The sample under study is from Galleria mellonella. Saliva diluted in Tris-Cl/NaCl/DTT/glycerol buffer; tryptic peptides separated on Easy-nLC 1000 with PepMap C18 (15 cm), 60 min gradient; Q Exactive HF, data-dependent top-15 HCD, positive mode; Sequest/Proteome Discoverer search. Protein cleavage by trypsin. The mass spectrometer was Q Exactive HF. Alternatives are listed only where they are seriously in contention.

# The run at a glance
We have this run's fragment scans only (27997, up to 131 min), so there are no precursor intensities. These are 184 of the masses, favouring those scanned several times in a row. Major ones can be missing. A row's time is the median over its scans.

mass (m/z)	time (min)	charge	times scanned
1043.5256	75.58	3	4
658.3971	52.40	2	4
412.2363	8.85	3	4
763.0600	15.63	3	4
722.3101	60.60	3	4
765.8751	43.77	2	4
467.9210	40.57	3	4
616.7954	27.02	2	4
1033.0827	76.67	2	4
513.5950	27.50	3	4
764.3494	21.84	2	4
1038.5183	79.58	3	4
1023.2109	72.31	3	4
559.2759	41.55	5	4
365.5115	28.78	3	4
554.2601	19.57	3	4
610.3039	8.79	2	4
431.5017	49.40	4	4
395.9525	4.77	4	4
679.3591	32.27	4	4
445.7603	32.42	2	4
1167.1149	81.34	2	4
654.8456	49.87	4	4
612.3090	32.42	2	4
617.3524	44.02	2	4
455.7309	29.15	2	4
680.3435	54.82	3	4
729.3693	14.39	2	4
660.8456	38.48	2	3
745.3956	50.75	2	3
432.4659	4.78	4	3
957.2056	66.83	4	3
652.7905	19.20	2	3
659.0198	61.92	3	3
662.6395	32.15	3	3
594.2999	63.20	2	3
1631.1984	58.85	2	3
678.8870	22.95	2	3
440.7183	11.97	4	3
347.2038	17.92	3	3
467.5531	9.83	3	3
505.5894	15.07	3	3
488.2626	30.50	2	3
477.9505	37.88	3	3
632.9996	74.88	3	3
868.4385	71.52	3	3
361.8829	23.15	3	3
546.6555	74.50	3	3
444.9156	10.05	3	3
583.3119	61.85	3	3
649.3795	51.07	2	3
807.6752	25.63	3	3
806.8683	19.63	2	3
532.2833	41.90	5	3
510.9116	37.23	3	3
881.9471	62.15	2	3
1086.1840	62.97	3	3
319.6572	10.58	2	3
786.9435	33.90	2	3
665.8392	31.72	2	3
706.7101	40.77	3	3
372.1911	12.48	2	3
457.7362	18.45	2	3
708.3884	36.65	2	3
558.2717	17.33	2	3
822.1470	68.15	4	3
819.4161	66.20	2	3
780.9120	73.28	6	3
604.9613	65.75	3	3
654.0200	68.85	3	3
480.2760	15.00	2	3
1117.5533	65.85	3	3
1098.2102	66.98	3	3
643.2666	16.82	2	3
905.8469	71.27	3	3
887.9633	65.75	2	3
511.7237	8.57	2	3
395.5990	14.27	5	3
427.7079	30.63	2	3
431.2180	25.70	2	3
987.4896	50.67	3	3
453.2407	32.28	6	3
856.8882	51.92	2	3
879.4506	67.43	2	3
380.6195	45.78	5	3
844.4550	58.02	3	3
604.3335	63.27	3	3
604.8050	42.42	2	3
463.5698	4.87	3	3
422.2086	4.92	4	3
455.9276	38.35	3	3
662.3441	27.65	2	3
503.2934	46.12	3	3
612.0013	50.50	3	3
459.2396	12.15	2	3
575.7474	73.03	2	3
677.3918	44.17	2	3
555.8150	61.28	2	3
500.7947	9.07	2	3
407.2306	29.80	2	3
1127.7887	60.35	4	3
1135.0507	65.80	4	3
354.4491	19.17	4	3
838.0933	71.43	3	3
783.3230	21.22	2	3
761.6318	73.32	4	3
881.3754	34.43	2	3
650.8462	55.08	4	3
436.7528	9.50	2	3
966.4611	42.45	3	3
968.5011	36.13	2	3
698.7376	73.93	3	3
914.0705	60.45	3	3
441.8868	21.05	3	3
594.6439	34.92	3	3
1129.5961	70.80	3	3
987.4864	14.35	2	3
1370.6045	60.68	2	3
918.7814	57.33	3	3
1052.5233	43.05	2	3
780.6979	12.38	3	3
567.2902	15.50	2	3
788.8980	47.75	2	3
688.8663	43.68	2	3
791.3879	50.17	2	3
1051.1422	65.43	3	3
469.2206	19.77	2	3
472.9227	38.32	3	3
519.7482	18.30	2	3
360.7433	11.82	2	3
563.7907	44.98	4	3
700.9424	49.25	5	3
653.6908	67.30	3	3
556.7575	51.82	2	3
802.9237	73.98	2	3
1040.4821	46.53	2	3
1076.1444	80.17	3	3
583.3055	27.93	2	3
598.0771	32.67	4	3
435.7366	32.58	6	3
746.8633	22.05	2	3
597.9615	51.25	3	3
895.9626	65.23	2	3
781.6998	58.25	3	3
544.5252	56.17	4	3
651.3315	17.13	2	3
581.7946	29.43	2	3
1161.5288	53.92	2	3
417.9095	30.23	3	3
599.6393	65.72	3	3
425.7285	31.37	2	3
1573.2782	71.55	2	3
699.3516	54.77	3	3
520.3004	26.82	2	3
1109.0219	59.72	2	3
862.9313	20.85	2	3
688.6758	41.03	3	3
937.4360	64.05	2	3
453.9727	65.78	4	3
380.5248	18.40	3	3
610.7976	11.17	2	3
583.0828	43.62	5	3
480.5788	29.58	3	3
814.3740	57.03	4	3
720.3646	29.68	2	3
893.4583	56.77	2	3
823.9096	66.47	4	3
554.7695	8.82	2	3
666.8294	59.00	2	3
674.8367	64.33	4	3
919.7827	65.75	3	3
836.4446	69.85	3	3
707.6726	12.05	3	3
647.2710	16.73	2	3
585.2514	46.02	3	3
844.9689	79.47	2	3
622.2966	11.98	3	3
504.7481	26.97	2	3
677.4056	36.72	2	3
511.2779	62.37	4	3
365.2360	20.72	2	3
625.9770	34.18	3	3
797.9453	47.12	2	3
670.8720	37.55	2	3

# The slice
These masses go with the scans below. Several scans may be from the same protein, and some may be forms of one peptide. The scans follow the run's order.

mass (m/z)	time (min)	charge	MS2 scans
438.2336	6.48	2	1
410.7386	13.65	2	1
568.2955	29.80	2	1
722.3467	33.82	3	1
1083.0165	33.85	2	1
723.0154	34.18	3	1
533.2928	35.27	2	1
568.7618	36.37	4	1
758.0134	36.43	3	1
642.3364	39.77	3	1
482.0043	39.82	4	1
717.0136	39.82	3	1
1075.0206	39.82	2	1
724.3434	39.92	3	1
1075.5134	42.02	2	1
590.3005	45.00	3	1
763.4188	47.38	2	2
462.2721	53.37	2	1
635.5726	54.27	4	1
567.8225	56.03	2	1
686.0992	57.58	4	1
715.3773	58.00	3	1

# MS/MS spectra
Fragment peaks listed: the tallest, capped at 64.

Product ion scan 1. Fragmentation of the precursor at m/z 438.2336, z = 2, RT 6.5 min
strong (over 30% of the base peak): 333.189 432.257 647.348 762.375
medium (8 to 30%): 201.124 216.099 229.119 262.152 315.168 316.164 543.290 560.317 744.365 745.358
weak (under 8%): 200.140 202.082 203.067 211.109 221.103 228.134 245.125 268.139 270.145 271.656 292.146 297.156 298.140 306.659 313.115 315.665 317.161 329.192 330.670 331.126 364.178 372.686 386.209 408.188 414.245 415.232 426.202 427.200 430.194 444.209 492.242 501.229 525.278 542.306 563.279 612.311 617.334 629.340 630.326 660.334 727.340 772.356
Matched peaks: {"262.152": "y2 +SR", "333.189": "y3 +A", "432.257": "y4 +V", "560.317": "y5 +Q", "647.348": "y6 +S", "762.375": "y7 +D", "229.119": "b2 +LD", "444.209": "b4 +SQ", "245.125": "y2-NH3", "316.164": "y3-NH3", "414.245": "y4-H2O", "415.232": "y4-NH3", "542.306": "y5-H2O", "543.290": "y5-NH3", "271.656": "y5-H2O^2", "629.340": "y6-H2O", "630.326": "y6-NH3", "315.665": "y6-NH3^2", "744.365": "y7-H2O", "372.686": "y7-H2O^2", "211.109": "b2-H2O", "298.140": "b3-H2O", "426.202": "b4-H2O", "201.124": "a2", "200.140": "internal QV-CO", "203.067": "internal DS", "216.099": "internal SQ", "228.134": "internal QV", "297.156": "internal SQV-H2O", "313.115": "internal DSQ-H2O", "315.168": "internal SQV", "331.126": "internal DSQ", "430.194": "internal DSQV"}
Possible identities:
#1 LDSQVASR (0.99)
Protein: tyrosinase (LOC113517945, A0ABM3MJW3)

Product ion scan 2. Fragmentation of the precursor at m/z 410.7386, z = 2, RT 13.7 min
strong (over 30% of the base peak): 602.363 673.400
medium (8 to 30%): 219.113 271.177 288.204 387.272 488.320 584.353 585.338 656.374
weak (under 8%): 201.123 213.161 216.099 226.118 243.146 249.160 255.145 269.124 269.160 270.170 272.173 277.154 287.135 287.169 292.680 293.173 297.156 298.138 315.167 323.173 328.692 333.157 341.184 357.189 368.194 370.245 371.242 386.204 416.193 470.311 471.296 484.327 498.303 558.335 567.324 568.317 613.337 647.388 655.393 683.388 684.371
Matched peaks: {"288.204": "y2 +IR", "387.272": "y3 +V", "488.320": "y4 +T", "602.363": "y5 +N", "673.400": "y6 +A", "219.113": "b2 +FA", "333.157": "b3 +N", "271.177": "y2-NH3", "370.245": "y3-NH3", "470.311": "y4-H2O", "471.296": "y4-NH3", "584.353": "y5-H2O", "585.338": "y5-NH3", "292.680": "y5-H2O^2", "293.173": "y5-NH3^2", "655.393": "y6-H2O", "656.374": "y6-NH3", "328.692": "y6-NH3^2", "416.193": "b4-H2O", "201.123": "internal TV", "213.161": "internal VI", "216.099": "internal NT", "269.124": "internal ANT-H2O", "287.135": "internal ANT", "297.156": "internal NTV-H2O", "315.167": "internal NTV", "386.204": "internal ANTV"}
Possible identities:
#1 FANTVIR (0.99)
Protein: tyrosinase (LOC113517945, A0ABM3MJW3)

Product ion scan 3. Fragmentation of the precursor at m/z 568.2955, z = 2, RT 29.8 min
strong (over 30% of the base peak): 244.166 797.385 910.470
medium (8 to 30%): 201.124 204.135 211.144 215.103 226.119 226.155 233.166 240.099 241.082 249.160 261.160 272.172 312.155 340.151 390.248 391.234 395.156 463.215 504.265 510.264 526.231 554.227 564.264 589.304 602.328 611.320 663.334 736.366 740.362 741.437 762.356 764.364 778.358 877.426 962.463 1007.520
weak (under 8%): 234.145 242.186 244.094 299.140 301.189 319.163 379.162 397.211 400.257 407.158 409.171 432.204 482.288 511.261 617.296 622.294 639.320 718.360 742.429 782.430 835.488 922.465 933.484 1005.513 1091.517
Matched peaks: {"244.166": "y2 +PK", "391.234": "y3 +F", "611.320": "y5 +GY", "740.362": "y6 +E", "797.385": "y7 +G", "910.470": "y8 +I", "1007.520": "y9 +P", "504.265": "y9^2", "226.119": "b2 +[Carbamidomethyl]-AP", "226.155": "y2-H2O", "244.094": "internal GEG", "397.211": "internal PIGE", "407.158": "internal GEGY", "617.296": "internal PIGEGY"}
Possible identities:
#1 [Carbamidomethyl]-APIGEGYFPK (0.85)
#2 something else (0.15)
Protein: tyrosinase (LOC113517945, A0ABM3MJW3)

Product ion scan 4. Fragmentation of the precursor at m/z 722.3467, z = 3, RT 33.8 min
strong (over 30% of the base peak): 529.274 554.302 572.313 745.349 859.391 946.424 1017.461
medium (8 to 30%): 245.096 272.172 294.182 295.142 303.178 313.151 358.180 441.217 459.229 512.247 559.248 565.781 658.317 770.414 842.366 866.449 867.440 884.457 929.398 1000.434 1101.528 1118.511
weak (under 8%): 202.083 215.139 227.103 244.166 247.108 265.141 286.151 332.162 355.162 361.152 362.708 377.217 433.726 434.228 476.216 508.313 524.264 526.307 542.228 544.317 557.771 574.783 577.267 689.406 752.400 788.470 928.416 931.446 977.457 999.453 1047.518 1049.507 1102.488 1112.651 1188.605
Matched peaks: {"303.178": "y2 +QR", "529.274": "y4 +PE", "265.141": "y4^2", "658.317": "y5 +E", "745.349": "y6 +S", "859.391": "y7 +N", "946.424": "y8 +S", "1017.461": "y9 +A", "1118.511": "y10 +T", "245.096": "b2 +M[Oxidation]P", "358.180": "b3 +I", "459.229": "b4 +T", "572.313": "b5 +I", "770.414": "b7 +PT", "884.457": "b8 +N", "1047.518": "b9 +Y", "286.151": "y2-NH3", "512.247": "y4-NH3", "842.366": "y7-NH3", "928.416": "y8-H2O", "929.398": "y8-NH3", "999.453": "y9-H2O", "1000.434": "y9-NH3", "294.182": "b3-CH4SO", "441.217": "b4-H2O", "508.313": "b5-CH4SO", "554.302": "b5-H2O", "752.400": "b7-H2O", "866.449": "b8-H2O", "544.317": "a5", "202.083": "internal SN", "215.139": "internal IT", "227.103": "internal EP", "295.142": "internal PTN-H2O", "313.151": "internal PTN", "355.162": "internal PEQ", "476.216": "internal PTNY", "577.267": "internal PTNYT"}
Possible identities:
#1 M[Oxidation]PITIPTNYTASNSEPEQR (0.99)
Protein: tyrosinase (LOC113517945, A0ABM3MJW3)

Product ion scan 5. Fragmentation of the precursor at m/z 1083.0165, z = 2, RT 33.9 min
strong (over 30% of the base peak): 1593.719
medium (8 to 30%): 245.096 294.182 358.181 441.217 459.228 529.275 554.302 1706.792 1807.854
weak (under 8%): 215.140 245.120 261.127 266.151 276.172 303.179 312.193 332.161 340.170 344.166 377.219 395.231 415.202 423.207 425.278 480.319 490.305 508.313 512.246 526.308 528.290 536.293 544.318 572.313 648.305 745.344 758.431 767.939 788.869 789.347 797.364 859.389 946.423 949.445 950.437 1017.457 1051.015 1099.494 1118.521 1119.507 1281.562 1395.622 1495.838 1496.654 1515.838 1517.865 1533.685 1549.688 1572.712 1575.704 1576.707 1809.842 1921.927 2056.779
Same neutral mass as scan 4, at another charge and at about the same time. Shared peaks include that scan's b5, y2, y4, y6, y7, y8, y9 and y10.
Matched peaks: {"303.179": "y2 +QR", "529.275": "y4 +PE", "745.344": "y6 +SE", "859.389": "y7 +N", "946.423": "y8 +S", "1017.457": "y9 +A", "1118.521": "y10 +T", "1281.562": "y11 +Y", "1395.622": "y12 +N", "1496.654": "y13 +T", "1593.719": "y14 +P", "797.364": "y14^2", "1706.792": "y15 +I", "1807.854": "y16 +T", "245.096": "b2 +M[Oxidation]P", "358.181": "b3 +I", "459.228": "b4 +T", "572.313": "b5 +I", "512.246": "y4-NH3", "1575.704": "y14-H2O", "1576.707": "y14-NH3", "294.182": "b3-CH4SO", "340.170": "b3-H2O", "395.231": "b4-CH4SO", "441.217": "b4-H2O", "508.313": "b5-CH4SO", "554.302": "b5-H2O", "544.318": "a5", "1051.015": "parent-CH4SO^2", "215.140": "internal IT", "312.193": "internal PIT", "425.278": "internal PITI", "648.305": "internal PTNYTA"}
Possible identities:
#1 M[Oxidation]PITIPTNYTASNSEPEQR (0.99)
Protein: tyrosinase (LOC113517945, A0ABM3MJW3)

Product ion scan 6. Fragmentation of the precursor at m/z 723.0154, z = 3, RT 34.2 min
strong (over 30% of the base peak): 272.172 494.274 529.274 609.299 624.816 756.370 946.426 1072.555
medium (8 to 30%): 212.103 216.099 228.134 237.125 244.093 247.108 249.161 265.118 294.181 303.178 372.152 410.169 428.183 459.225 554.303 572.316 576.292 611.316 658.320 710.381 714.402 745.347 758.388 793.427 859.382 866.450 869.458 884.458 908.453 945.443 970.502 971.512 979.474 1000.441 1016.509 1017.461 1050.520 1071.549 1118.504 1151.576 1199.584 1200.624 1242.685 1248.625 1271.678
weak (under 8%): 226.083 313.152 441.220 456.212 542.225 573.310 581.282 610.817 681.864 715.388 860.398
Matched peaks: {"303.178": "y2 +QR", "529.274": "y4 +PE", "658.320": "y5 +E", "745.347": "y6 +S", "859.382": "y7 +N", "946.426": "y8 +S", "1017.461": "y9 +A", "1118.504": "y10 +T", "459.225": "b4", "572.316": "b5 +I", "884.458": "b8 +PTN", "1000.441": "y9-NH3", "294.181": "b3-CH4SO", "441.220": "b4-H2O", "554.303": "b5-H2O", "866.450": "b8-H2O", "313.152": "internal PTN"}
Possible identities:
#1 M[Oxidation]PITIPTNYTASNSEPEQR isolated at M+2 (0.99)
Protein: tyrosinase (LOC113517945, A0ABM3MJW3)

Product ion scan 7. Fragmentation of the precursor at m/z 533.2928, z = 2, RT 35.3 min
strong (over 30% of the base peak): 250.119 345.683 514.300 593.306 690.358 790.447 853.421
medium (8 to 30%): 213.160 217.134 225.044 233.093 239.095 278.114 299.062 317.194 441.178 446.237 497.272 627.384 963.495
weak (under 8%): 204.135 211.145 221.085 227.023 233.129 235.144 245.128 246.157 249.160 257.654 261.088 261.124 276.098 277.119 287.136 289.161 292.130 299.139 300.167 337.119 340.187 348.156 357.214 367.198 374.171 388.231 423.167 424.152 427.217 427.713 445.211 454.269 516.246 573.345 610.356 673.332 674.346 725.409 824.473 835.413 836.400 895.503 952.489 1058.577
Matched peaks: {"246.157": "y2 +AR", "317.194": "y3 +A", "446.237": "y4 +E", "593.306": "y5 +F", "690.358": "y6 +P", "345.683": "y6^2", "853.421": "y7 +Y", "427.217": "y7^2", "952.489": "y8 +V", "213.160": "b2 +LV", "300.167": "y3-NH3", "673.332": "y6-NH3", "835.413": "y7-H2O", "836.400": "y7-NH3", "217.134": "internal PF-CO", "233.129": "internal YP-CO", "245.128": "internal PF", "261.124": "internal YP", "277.119": "internal FE", "348.156": "internal FEA", "374.171": "internal PFE", "445.211": "internal PFEA", "516.246": "internal PFEAA"}
Possible identities:
#1 LVYPFEAAR (0.99)
Protein: tyrosinase (LOC113517945, A0ABM3MJW3)

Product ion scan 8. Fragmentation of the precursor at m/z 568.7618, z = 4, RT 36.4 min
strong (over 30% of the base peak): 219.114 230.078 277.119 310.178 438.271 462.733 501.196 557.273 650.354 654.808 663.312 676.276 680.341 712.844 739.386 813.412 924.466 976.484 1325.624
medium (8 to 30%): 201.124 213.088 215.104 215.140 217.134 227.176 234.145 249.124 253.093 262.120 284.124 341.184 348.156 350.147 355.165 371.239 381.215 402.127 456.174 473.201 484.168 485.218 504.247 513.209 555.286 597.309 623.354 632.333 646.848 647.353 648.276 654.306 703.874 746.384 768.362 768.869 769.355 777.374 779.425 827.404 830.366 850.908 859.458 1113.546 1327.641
Matched peaks: {"310.178": "y2 +YK", "438.271": "y3 +K", "650.354": "y5 +PD", "813.412": "y6 +Y", "976.484": "y7 +Y", "1113.546": "y8 +H", "557.273": "y8^2", "1325.624": "y10 +PD", "663.312": "y10^2", "712.844": "y11^2 +V", "777.374": "y12^2 +E", "850.908": "y13^2 +F", "402.127": "b4", "501.196": "b5 +V", "632.333": "y5-H2O", "654.306": "y10-H2O^2", "654.808": "y10-NH3^2", "768.362": "y12-H2O^2", "768.869": "y12-NH3^2", "484.168": "b5-NH3", "473.201": "a5", "341.184": "internal PDK", "348.156": "internal AFE", "350.147": "internal PDH", "504.247": "internal YPDK", "513.209": "internal PDHY", "676.276": "internal PDHYY"}
Possible identities:
#1 GDDNVAFEVPDHYYPDKYK (0.99)
Protein: tyrosinase (LOC113517945, A0ABM3MJW3)

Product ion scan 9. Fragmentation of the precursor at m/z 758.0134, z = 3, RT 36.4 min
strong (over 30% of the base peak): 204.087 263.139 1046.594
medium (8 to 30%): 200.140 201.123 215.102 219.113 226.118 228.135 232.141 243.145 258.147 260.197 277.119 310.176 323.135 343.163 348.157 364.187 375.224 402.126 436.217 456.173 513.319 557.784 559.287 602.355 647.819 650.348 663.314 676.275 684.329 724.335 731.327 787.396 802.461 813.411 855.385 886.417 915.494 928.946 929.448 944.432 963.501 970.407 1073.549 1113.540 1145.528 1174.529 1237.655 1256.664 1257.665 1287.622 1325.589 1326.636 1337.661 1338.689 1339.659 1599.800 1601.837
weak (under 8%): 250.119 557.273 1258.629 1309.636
The same neutral mass as scan 8, at another charge and at about the same time. Recurring here: scan 8's b4, y2, y5, y6, y8, y8^2 and y10^2.
Matched peaks: {"310.176": "y2 +YK", "650.348": "y5 +PDK", "813.411": "y6 +Y", "1113.540": "y8 +HY", "557.273": "y8^2", "663.314": "y10^2 +PD", "886.417": "y14^2", "402.126": "b4"}
Possible identities:
#1 GDDNVAFEVPDHYYPDKYK (0.90)
Protein: tyrosinase (LOC113517945, A0ABM3MJW3)
Probably co-isolated: LNNKPFTVNIDIK (2+), giving b2 228.135, y2 260.197, y3 375.224, y7 802.461, y9 1046.594, b11 1256.664

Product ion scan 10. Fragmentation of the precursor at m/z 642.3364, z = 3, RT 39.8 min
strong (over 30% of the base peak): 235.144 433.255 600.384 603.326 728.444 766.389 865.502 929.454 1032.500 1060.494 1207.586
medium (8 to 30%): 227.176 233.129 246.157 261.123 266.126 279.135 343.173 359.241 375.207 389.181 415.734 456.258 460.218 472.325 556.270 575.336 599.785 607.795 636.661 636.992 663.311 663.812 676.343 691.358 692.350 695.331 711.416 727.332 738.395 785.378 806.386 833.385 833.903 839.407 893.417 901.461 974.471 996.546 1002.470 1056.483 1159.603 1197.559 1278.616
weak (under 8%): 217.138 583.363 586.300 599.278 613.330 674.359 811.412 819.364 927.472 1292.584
Matched peaks: {"246.157": "y2 +AR", "359.241": "y3 +I", "472.325": "y4 +I", "600.384": "y5 +Q", "728.444": "y6 +Q", "865.502": "y7 +H", "433.255": "y7^2", "996.546": "y8 +M", "1159.603": "y9 +Y", "343.173": "b3 +RGE", "456.258": "b4 +L", "603.326": "b5 +F", "766.389": "b6 +Y", "929.454": "b7 +Y", "1060.494": "b8 +M", "1197.559": "b9 +H", "599.278": "b9^2", "663.311": "b10^2 +Q", "727.332": "b11^2 +Q", "583.363": "y5-NH3", "711.416": "y6-NH3", "586.300": "b5-NH3", "738.395": "a6", "901.461": "a7", "1032.500": "a8", "636.661": "parent-NH3^3", "227.176": "internal II", "266.126": "internal HQ", "599.785": "b9^2 13C", "636.992": "parent-NH3^3 13C", "663.812": "b10^2 13C"}
Possible identities:
#1 RGELFYYMHQQIIAR (0.99)
Protein: tyrosinase (LOC113517945, A0ABM3MJW3)

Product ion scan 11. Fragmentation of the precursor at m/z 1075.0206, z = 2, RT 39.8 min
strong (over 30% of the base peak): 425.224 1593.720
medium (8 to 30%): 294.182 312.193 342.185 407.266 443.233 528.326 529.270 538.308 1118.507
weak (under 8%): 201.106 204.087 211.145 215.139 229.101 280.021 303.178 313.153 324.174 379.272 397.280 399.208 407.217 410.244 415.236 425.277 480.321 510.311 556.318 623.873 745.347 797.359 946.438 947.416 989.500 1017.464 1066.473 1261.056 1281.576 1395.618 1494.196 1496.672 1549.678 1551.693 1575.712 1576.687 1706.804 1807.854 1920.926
Against scan 4, this peptide measures about 15.99 Da lighter. The peaks in common include that scan's y2, y4, y6, y9 and y10. Moved by the same mass: scan 4's b2 to 229.101, b3 to 342.185, b4 to 443.233, b5 to 556.318.
Matched peaks: {"303.178": "y2 +QR", "529.270": "y4 +PE", "745.347": "y6 +SE", "1017.464": "y9 +ASN", "1118.507": "y10 +T", "1281.576": "y11 +Y", "1395.618": "y12 +N", "1496.672": "y13 +T", "1593.720": "y14 +P", "797.359": "y14^2", "1706.804": "y15 +I", "1807.854": "y16 +T", "1920.926": "y17 +I", "229.101": "b2 +MP", "342.185": "b3 +I", "443.233": "b4 +T", "556.318": "b5 +I", "1575.712": "y14-H2O", "1576.687": "y14-NH3", "324.174": "b3-H2O", "425.224": "b4-H2O", "538.308": "b5-H2O", "201.106": "a2", "415.236": "a4", "528.326": "a5", "211.145": "internal PI", "215.139": "internal IT", "294.182": "internal PIT-H2O", "312.193": "internal PIT", "313.153": "internal PTN", "425.277": "internal PITI"}
Possible identities:
#1 MPITIPTNYTASNSEPEQR (0.99)
Protein: tyrosinase (LOC113517945, A0ABM3MJW3)

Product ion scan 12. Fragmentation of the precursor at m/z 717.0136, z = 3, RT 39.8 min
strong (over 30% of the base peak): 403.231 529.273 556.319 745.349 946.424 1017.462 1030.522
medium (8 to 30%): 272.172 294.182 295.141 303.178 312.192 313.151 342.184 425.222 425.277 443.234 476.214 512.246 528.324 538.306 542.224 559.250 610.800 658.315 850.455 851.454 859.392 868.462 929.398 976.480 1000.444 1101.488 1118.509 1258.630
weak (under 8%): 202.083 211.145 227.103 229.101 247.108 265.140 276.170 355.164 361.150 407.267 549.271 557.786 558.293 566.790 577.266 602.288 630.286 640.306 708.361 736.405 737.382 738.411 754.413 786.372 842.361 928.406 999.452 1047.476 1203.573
The same neutral mass as scan 11, in a different charge state and at about the same time. Shared peaks include scan 11's b3, b4, b5, y2, y4, y6, y9 and y10.
Matched peaks: {"303.178": "y2 +QR", "529.273": "y4 +PE", "265.140": "y4^2", "658.315": "y5 +E", "745.349": "y6 +S", "859.392": "y7 +N", "946.424": "y8 +S", "1017.462": "y9 +A", "1118.509": "y10 +T", "229.101": "b2 +MP", "342.184": "b3 +I", "443.234": "b4 +T", "556.319": "b5 +I", "754.413": "b7 +PT", "868.462": "b8 +N", "512.246": "y4-NH3", "640.306": "y5-H2O", "842.361": "y7-NH3", "928.406": "y8-H2O", "929.398": "y8-NH3", "999.452": "y9-H2O", "1000.444": "y9-NH3", "1101.488": "y10-NH3", "425.222": "b4-H2O", "538.306": "b5-H2O", "736.405": "b7-H2O", "850.455": "b8-H2O", "528.324": "a5", "202.083": "internal SN", "211.145": "internal PI", "227.103": "internal EP", "294.182": "internal PIT-H2O", "295.141": "internal PTN-H2O", "312.192": "internal PIT", "313.151": "internal PTN", "355.164": "internal PEQ", "425.277": "internal PITI", "476.214": "internal PTNY", "577.266": "internal PTNYT", "851.454": "b8-H2O 13C"}
Possible identities:
#1 MPITIPTNYTASNSEPEQR (0.99)
Protein: tyrosinase (LOC113517945, A0ABM3MJW3)

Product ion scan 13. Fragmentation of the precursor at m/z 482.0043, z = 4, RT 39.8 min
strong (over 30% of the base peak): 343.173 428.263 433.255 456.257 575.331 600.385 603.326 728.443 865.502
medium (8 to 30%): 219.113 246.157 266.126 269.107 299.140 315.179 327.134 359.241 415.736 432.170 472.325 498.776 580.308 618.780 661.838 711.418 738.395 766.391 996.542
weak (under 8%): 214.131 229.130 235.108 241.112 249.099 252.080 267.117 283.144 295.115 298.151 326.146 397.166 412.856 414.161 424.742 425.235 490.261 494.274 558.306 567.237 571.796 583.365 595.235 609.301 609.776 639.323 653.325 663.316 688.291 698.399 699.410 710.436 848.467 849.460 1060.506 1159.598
The same neutral mass as scan 10, at another charge and at about the same time. Recurring here: scan 10's y3, y4, y5, y6, y7, y7^2, y8 and y9.
Matched peaks: {"246.157": "y2 +AR", "359.241": "y3 +I", "472.325": "y4 +I", "600.385": "y5 +Q", "728.443": "y6 +Q", "865.502": "y7 +H", "433.255": "y7^2", "996.542": "y8 +M", "498.776": "y8^2", "1159.598": "y9 +Y", "580.308": "y9^2", "661.838": "y10^2 +Y", "214.131": "b2 +RG", "343.173": "b3 +E", "456.257": "b4 +L", "603.326": "b5 +F", "766.391": "b6 +Y", "663.316": "b10^2", "229.130": "y2-NH3", "711.418": "y6-NH3", "424.742": "y7-NH3^2", "490.261": "y8-NH3^2", "571.796": "y9-NH3^2", "653.325": "y10-NH3^2", "326.146": "b3-NH3", "315.179": "a3", "428.263": "a4", "575.331": "a5", "738.395": "a6", "241.112": "internal MH-CO", "266.126": "internal HQ", "269.107": "internal MH", "299.140": "internal YY-CO", "327.134": "internal YY", "397.166": "internal MHQ", "432.170": "internal YMH", "595.235": "internal YYMH"}
Possible identities:
#1 RGELFYYMHQQIIAR (0.99)
Protein: tyrosinase (LOC113517945, A0ABM3MJW3)

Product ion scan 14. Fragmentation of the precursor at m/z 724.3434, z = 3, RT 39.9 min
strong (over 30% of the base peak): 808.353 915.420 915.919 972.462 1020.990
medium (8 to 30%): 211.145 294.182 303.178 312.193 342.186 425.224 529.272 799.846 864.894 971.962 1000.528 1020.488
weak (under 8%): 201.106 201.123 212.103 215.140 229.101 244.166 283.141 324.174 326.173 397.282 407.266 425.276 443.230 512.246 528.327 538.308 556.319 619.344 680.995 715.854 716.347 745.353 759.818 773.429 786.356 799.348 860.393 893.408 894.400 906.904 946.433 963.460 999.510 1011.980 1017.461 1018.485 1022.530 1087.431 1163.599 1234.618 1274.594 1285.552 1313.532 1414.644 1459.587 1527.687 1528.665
Matched peaks: no ion series assigned
Possible identities: no reliable match

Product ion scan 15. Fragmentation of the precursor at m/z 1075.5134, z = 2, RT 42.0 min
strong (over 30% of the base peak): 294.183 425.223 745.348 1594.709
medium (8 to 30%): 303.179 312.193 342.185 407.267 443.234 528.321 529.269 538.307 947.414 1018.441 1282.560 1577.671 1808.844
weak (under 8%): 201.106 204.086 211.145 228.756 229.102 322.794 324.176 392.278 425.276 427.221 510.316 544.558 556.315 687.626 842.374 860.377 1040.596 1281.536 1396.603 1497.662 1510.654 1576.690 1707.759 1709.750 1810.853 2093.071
Against scan 11, this peptide measures about 0.99 Da heavier. Recurring here: that scan's b2, b3, b4, b5, y2, y4 and y6. Moved by the same mass: that scan's y9 to 1018.441, y11 to 1282.560, y12 to 1396.603, y13 to 1497.662, y14 to 1594.709.
Matched peaks: {"303.179": "y2 +QR", "529.269": "y4 +PE", "745.348": "y6 +SE", "860.377": "y7 +N[Deamidated]", "947.414": "y8 +S", "1018.441": "y9 +A", "1282.560": "y11 +YT", "1396.603": "y12 +N", "1497.662": "y13 +T", "1594.709": "y14 +P", "1707.759": "y15 +I", "1808.844": "y16 +T", "229.102": "b2 +MP", "342.185": "b3 +I", "443.234": "b4 +T", "556.315": "b5 +I", "842.374": "y7-H2O", "1576.690": "y14-H2O", "1577.671": "y14-NH3", "324.176": "b3-H2O", "425.223": "b4-H2O", "538.307": "b5-H2O", "201.106": "a2", "528.321": "a5", "211.145": "internal PI", "294.183": "internal PIT-H2O", "312.193": "internal PIT", "425.276": "internal PITI"}
Possible identities:
#1 MPITIPTNYTASN[Deamidated]SEPEQR (0.99)
Protein: tyrosinase (LOC113517945, A0ABM3MJW3)

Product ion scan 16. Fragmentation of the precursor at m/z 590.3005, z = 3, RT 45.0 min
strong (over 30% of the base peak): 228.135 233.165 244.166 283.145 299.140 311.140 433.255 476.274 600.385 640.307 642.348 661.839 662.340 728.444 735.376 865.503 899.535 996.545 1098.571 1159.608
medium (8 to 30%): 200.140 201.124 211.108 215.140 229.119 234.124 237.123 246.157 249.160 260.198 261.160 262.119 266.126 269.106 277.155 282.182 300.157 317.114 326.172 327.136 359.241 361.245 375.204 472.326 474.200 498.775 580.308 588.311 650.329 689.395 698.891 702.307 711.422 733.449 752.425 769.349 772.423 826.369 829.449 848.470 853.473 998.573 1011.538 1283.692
Relative to scan 10, the neutral mass is about 156.11 Da lighter. Recurring here: that scan's y3, y4, y5, y6, y7, y7^2, y8 and y9. Shifted by that mass: that scan's b4 to 300.157 (b3 here).
Matched peaks: {"246.157": "y2 +AR", "359.241": "y3 +I", "472.326": "y4 +I", "600.385": "y5 +Q", "728.444": "y6 +Q", "865.503": "y7 +H", "433.255": "y7^2", "996.545": "y8 +M", "498.775": "y8^2", "1159.608": "y9 +Y", "580.308": "y9^2", "661.839": "y10^2 +Y", "735.376": "y11^2 +F", "300.157": "b3 +GEL", "711.422": "y6-NH3", "848.470": "y7-NH3", "474.200": "internal FYY", "662.340": "y10^2 13C"}
Possible identities:
#1 GELFYYMHQQIIAR (0.99)
Protein: tyrosinase (LOC113517945, A0ABM3MJW3)

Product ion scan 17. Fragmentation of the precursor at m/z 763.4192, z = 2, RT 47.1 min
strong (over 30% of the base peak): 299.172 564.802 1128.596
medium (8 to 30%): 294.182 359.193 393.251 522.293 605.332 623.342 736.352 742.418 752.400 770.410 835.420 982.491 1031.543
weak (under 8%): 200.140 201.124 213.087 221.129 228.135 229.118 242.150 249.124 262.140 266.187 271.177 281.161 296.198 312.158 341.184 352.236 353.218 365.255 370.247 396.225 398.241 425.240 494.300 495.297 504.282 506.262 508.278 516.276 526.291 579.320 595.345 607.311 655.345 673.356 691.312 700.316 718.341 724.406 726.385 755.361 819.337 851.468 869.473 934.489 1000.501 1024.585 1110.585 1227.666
Matched peaks: {"262.140": "y2 +DK", "359.193": "y3 +P", "506.262": "y4 +F", "607.311": "y5 +T", "736.352": "y6 +E", "835.420": "y7 +V", "934.489": "y8 +V", "1031.543": "y9 +P", "516.276": "y9^2", "1128.596": "y10 +P", "564.802": "y10^2", "1227.666": "y11 +V", "299.172": "b3 +GLQ", "398.241": "b4 +V", "495.297": "b5 +P", "341.184": "y3-H2O", "718.341": "y6-H2O", "1110.585": "y10-H2O", "605.332": "y11-H2O^2", "281.161": "b3-H2O", "271.177": "a3", "370.247": "a4", "200.140": "internal QV-CO", "201.124": "internal VE-CO", "213.087": "internal PD", "221.129": "internal TF-CO", "228.135": "internal QV", "229.118": "internal VE", "242.150": "internal LQ", "249.124": "internal TF", "294.182": "internal VPP", "296.198": "internal PVV", "393.251": "internal VPPV", "425.240": "internal PVVE", "522.293": "internal PPVVE", "526.291": "internal PVVET", "623.342": "internal PPVVET", "673.356": "internal PVVETF"}
Possible identities:
#1 GLQVPPVVETFPDK (0.99)
Protein: tyrosinase (LOC113517945, A0ABM3MJW3)

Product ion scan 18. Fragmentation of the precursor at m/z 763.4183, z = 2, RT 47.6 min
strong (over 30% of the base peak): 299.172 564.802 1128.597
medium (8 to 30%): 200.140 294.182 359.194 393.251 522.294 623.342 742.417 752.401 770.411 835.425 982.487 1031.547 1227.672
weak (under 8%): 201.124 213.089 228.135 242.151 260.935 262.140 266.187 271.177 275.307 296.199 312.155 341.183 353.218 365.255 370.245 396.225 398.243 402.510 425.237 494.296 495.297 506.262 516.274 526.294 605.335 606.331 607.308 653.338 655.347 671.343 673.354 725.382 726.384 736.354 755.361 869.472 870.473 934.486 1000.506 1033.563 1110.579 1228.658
Same precursor as scan 17. Recurring here: scan 17's y6, y7, y8, y9, y9^2, y10, y10^2 and y11.
Matched peaks: {"262.140": "y2 +DK", "359.194": "y3 +P", "506.262": "y4 +F", "607.308": "y5 +T", "736.354": "y6 +E", "835.425": "y7 +V", "934.486": "y8 +V", "1031.547": "y9 +P", "516.274": "y9^2", "1128.597": "y10 +P", "564.802": "y10^2", "1227.672": "y11 +V", "299.172": "b3 +GLQ", "398.243": "b4 +V", "495.297": "b5 +P", "341.183": "y3-H2O", "1110.579": "y10-H2O", "605.335": "y11-H2O^2", "726.384": "y13-NH3^2", "271.177": "a3", "370.245": "a4", "200.140": "internal QV-CO", "213.089": "internal PD", "228.135": "internal QV", "242.151": "internal LQ", "294.182": "internal VPP", "296.199": "internal PVV", "393.251": "internal VPPV", "425.237": "internal PVVE", "522.294": "internal PPVVE", "623.342": "internal PPVVET", "673.354": "internal PVVETF"}
Possible identities:
#1 GLQVPPVVETFPDK (0.99)
Protein: tyrosinase (LOC113517945, A0ABM3MJW3)

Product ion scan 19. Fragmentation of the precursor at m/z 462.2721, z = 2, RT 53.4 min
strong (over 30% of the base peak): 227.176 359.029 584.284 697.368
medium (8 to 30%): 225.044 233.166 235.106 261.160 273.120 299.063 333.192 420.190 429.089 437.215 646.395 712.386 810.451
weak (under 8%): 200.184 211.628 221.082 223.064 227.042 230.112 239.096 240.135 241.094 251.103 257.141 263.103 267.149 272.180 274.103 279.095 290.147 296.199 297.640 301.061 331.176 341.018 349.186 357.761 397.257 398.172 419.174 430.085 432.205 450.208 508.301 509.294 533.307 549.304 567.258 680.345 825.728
Matched peaks: {"290.147": "y2 +DR", "437.215": "y3 +F", "584.284": "y4 +F", "697.368": "y5 +L", "349.186": "y5^2", "810.451": "y6 +L", "227.176": "b2 +LL", "273.120": "y2-NH3", "420.190": "y3-NH3", "567.258": "y4-NH3", "680.345": "y5-NH3", "233.166": "internal LF-CO", "235.106": "internal FD-CO", "261.160": "internal LF", "263.103": "internal FD"}
Possible identities:
#1 LLLFFDR (0.99)
Protein: tyrosinase (LOC113517945, A0ABM3MJW3)

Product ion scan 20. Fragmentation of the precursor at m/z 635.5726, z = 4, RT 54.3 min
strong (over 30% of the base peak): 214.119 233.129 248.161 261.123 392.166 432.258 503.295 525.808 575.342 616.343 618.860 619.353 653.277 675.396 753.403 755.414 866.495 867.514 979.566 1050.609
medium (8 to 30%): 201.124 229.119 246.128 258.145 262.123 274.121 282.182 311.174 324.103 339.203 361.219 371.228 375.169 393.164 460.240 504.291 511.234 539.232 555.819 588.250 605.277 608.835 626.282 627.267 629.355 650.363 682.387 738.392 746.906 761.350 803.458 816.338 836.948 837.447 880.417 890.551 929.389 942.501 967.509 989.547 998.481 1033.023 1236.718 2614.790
Matched peaks: {"248.161": "y2 +TK", "460.240": "y4 +PD", "616.343": "y5 +R", "753.403": "y6 +H", "866.495": "y7 +L", "979.566": "y8 +I", "1050.609": "y9 +A", "525.808": "y9^2", "575.342": "y10^2 +V", "1236.718": "y11 +S", "618.860": "y11^2", "675.396": "y12^2 +L", "755.414": "y13^2 +C[Carbamidomethyl]", "836.948": "y14^2 +Y", "967.509": "y16^2 +FN", "1033.023": "y17^2 +M", "214.119": "b2 +VN", "311.174": "b3 +P", "605.277": "b5 +YM", "746.906": "y13-NH3^2", "588.250": "b5-NH3", "201.124": "internal LS", "233.129": "internal PY-CO", "246.128": "internal C[Carbamidomethyl]L-CO", "258.145": "internal SVA", "261.123": "internal PY", "274.121": "internal C[Carbamidomethyl]L", "324.103": "internal YC[Carbamidomethyl]", "371.228": "internal LSVA", "375.169": "internal NPY", "392.166": "internal PYM", "539.232": "internal PYMF", "653.277": "internal PYMFN", "816.338": "internal PYMFNY", "837.447": "y14^2 13C"}
Possible identities:
#1 VNPYMFNYC[Carbamidomethyl]LSVAILHRPDTK isolated at M+1 (0.99)
Protein: tyrosinase (LOC113517945, A0ABM3MJW3)

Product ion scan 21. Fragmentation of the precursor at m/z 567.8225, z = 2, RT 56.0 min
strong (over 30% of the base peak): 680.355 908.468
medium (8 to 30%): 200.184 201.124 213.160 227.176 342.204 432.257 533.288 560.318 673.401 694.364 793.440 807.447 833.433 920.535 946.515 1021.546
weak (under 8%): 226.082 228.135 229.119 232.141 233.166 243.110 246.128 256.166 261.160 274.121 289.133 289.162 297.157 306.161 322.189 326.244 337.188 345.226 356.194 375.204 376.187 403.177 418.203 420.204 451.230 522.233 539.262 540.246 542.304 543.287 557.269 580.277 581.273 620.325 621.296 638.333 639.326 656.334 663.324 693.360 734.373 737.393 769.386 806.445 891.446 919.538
Matched peaks: {"306.161": "y2 +MR", "420.204": "y3 +N", "533.288": "y4 +I", "680.355": "y5 +F", "793.440": "y6 +I", "908.468": "y7 +D", "1021.546": "y8 +I", "227.176": "b2 +LI", "342.204": "b3 +D", "289.133": "y2-NH3", "403.177": "y3-NH3", "663.324": "y5-NH3", "891.446": "y7-NH3", "201.124": "internal ID-CO", "228.135": "internal IN", "229.119": "internal ID", "233.166": "internal IF-CO", "261.160": "internal IF", "375.204": "internal FIN", "376.187": "internal DIF"}
Possible identities:
#1 LIDIFINMR (0.99)
Protein: tyrosinase (LOC113517945, A0ABM3MJW3)

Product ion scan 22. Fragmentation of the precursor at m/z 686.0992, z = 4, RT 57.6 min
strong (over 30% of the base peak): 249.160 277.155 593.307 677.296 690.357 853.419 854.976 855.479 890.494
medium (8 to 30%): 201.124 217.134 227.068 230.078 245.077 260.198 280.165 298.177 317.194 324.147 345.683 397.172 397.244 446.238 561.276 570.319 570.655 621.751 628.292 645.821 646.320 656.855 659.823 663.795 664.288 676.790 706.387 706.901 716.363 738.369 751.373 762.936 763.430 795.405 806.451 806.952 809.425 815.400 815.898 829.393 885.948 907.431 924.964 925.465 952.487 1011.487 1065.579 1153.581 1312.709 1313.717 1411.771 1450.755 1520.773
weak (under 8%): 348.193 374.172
Matched peaks: {"317.194": "y3 +AAR", "446.238": "y4 +E", "593.307": "y5 +F", "690.357": "y6 +P", "345.683": "y6^2", "853.419": "y7 +Y", "952.487": "y8 +V", "1065.579": "y9 +L", "924.964": "y14^2", "738.369": "y17^3 +NLH", "245.077": "b2 +ED", "227.068": "b2-H2O", "397.172": "b4-H2O", "1011.487": "b9-H2O", "829.393": "b13-H2O^2", "885.948": "b14-H2O^2", "374.172": "internal PFE", "925.465": "y14^2 13C"}
Possible identities:
#1 EDIGINLHHWHWHLVYPFEAAR isolated at M+1 (0.90)
Protein: tyrosinase (LOC113517945, A0ABM3MJW3)

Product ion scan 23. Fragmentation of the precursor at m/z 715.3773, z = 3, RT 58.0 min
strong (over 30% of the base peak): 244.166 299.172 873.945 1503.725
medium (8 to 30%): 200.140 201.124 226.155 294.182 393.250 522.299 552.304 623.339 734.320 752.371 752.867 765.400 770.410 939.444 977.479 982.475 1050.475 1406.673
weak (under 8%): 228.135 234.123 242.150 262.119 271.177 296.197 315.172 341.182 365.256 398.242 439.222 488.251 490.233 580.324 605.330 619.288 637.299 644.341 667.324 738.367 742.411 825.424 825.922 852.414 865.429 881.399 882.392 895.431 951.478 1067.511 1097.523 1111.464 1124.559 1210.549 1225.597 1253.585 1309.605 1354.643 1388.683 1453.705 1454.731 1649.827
Compared with scan 17, this peptide measures about 618.29 Da heavier. Recurring here: that scan's b3 and b4. Shifted by that mass: that scan's y3 to 977.479 (y8 here), y4 to 1124.559 (y9 here), y5 to 1225.597 (y10 here), y6 to 1354.643 (y11 here), y7 to 1453.705 (y12 here).
Matched peaks: {"244.166": "y2 +PK", "490.233": "y4 +MD", "637.299": "y5 +F", "765.400": "y6 +K", "977.479": "y8 +PD", "1124.559": "y9 +F", "1225.597": "y10 +T", "1354.643": "y11 +E", "1453.705": "y12 +V", "1649.827": "y14 +PV", "825.424": "y14^2", "873.945": "y15^2 +P", "299.172": "b3 +GLQ", "398.242": "b4 +V", "226.155": "y2-H2O", "341.182": "y3-H2O", "619.288": "y5-H2O", "865.429": "y15-NH3^2", "271.177": "a3", "200.140": "internal QV-CO", "228.135": "internal QV", "242.150": "internal LQ", "294.182": "internal VPP", "296.197": "internal PVV", "393.250": "internal VPPV", "488.251": "internal FPDK", "623.339": "internal PPVVET", "734.320": "internal PDKFMD", "825.922": "y14^2 13C"}
Possible identities:
#1 GLQVPPVVETFPDKFMDPK (0.99)
Protein: tyrosinase (LOC113517945, A0ABM3MJW3)

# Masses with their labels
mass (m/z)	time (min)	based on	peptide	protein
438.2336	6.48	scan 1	LDSQVASR	tyrosinase (A0ABM3MJW3)
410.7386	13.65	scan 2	FANTVIR	tyrosinase (A0ABM3MJW3)
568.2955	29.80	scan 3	[Carbamidomethyl]-APIGEGYFPK	tyrosinase (A0ABM3MJW3)
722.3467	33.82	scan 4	M[Oxidation]PITIPTNYTASNSEPEQR	tyrosinase (A0ABM3MJW3)
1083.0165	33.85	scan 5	M[Oxidation]PITIPTNYTASNSEPEQR	tyrosinase (A0ABM3MJW3)
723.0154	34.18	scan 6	M[Oxidation]PITIPTNYTASNSEPEQR isolated at M+2	tyrosinase (A0ABM3MJW3)
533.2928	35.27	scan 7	LVYPFEAAR	tyrosinase (A0ABM3MJW3)
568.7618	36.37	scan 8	GDDNVAFEVPDHYYPDKYK	tyrosinase (A0ABM3MJW3)
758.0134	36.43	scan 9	GDDNVAFEVPDHYYPDKYK	tyrosinase (A0ABM3MJW3)
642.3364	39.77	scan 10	RGELFYYMHQQIIAR	tyrosinase (A0ABM3MJW3)
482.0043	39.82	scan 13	RGELFYYMHQQIIAR	tyrosinase (A0ABM3MJW3)
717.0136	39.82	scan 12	MPITIPTNYTASNSEPEQR	tyrosinase (A0ABM3MJW3)
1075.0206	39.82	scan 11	MPITIPTNYTASNSEPEQR	tyrosinase (A0ABM3MJW3)
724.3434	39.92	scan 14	unknown	-
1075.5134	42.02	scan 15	MPITIPTNYTASN[Deamidated]SEPEQR	tyrosinase (A0ABM3MJW3)
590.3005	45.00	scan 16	GELFYYMHQQIIAR	tyrosinase (A0ABM3MJW3)
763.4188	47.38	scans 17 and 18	GLQVPPVVETFPDK	tyrosinase (A0ABM3MJW3)
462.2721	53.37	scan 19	LLLFFDR	tyrosinase (A0ABM3MJW3)
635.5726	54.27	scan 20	VNPYMFNYC[Carbamidomethyl]LSVAILHRPDTK isolated at M+1	tyrosinase (A0ABM3MJW3)
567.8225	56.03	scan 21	LIDIFINMR	tyrosinase (A0ABM3MJW3)
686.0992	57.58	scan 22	EDIGINLHHWHWHLVYPFEAAR isolated at M+1	tyrosinase (A0ABM3MJW3)
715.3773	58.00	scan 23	GLQVPPVVETFPDKFMDPK	tyrosinase (A0ABM3MJW3)

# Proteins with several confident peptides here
- Scans 1, 2, 3, 4, 5, 6, 7, 8, 9, 10, 11, 12, 13, 15, 16, 17, 18, 19, 20, 21, 22 and 23: 14 peptides of tyrosinase (LOC113517945, A0ABM3MJW3). These scans cover residues 8-14, 24-42, 96-104, 120-159, 177-195, 201-222, 230-244, 265-282 and 288-294 of its 683 residues.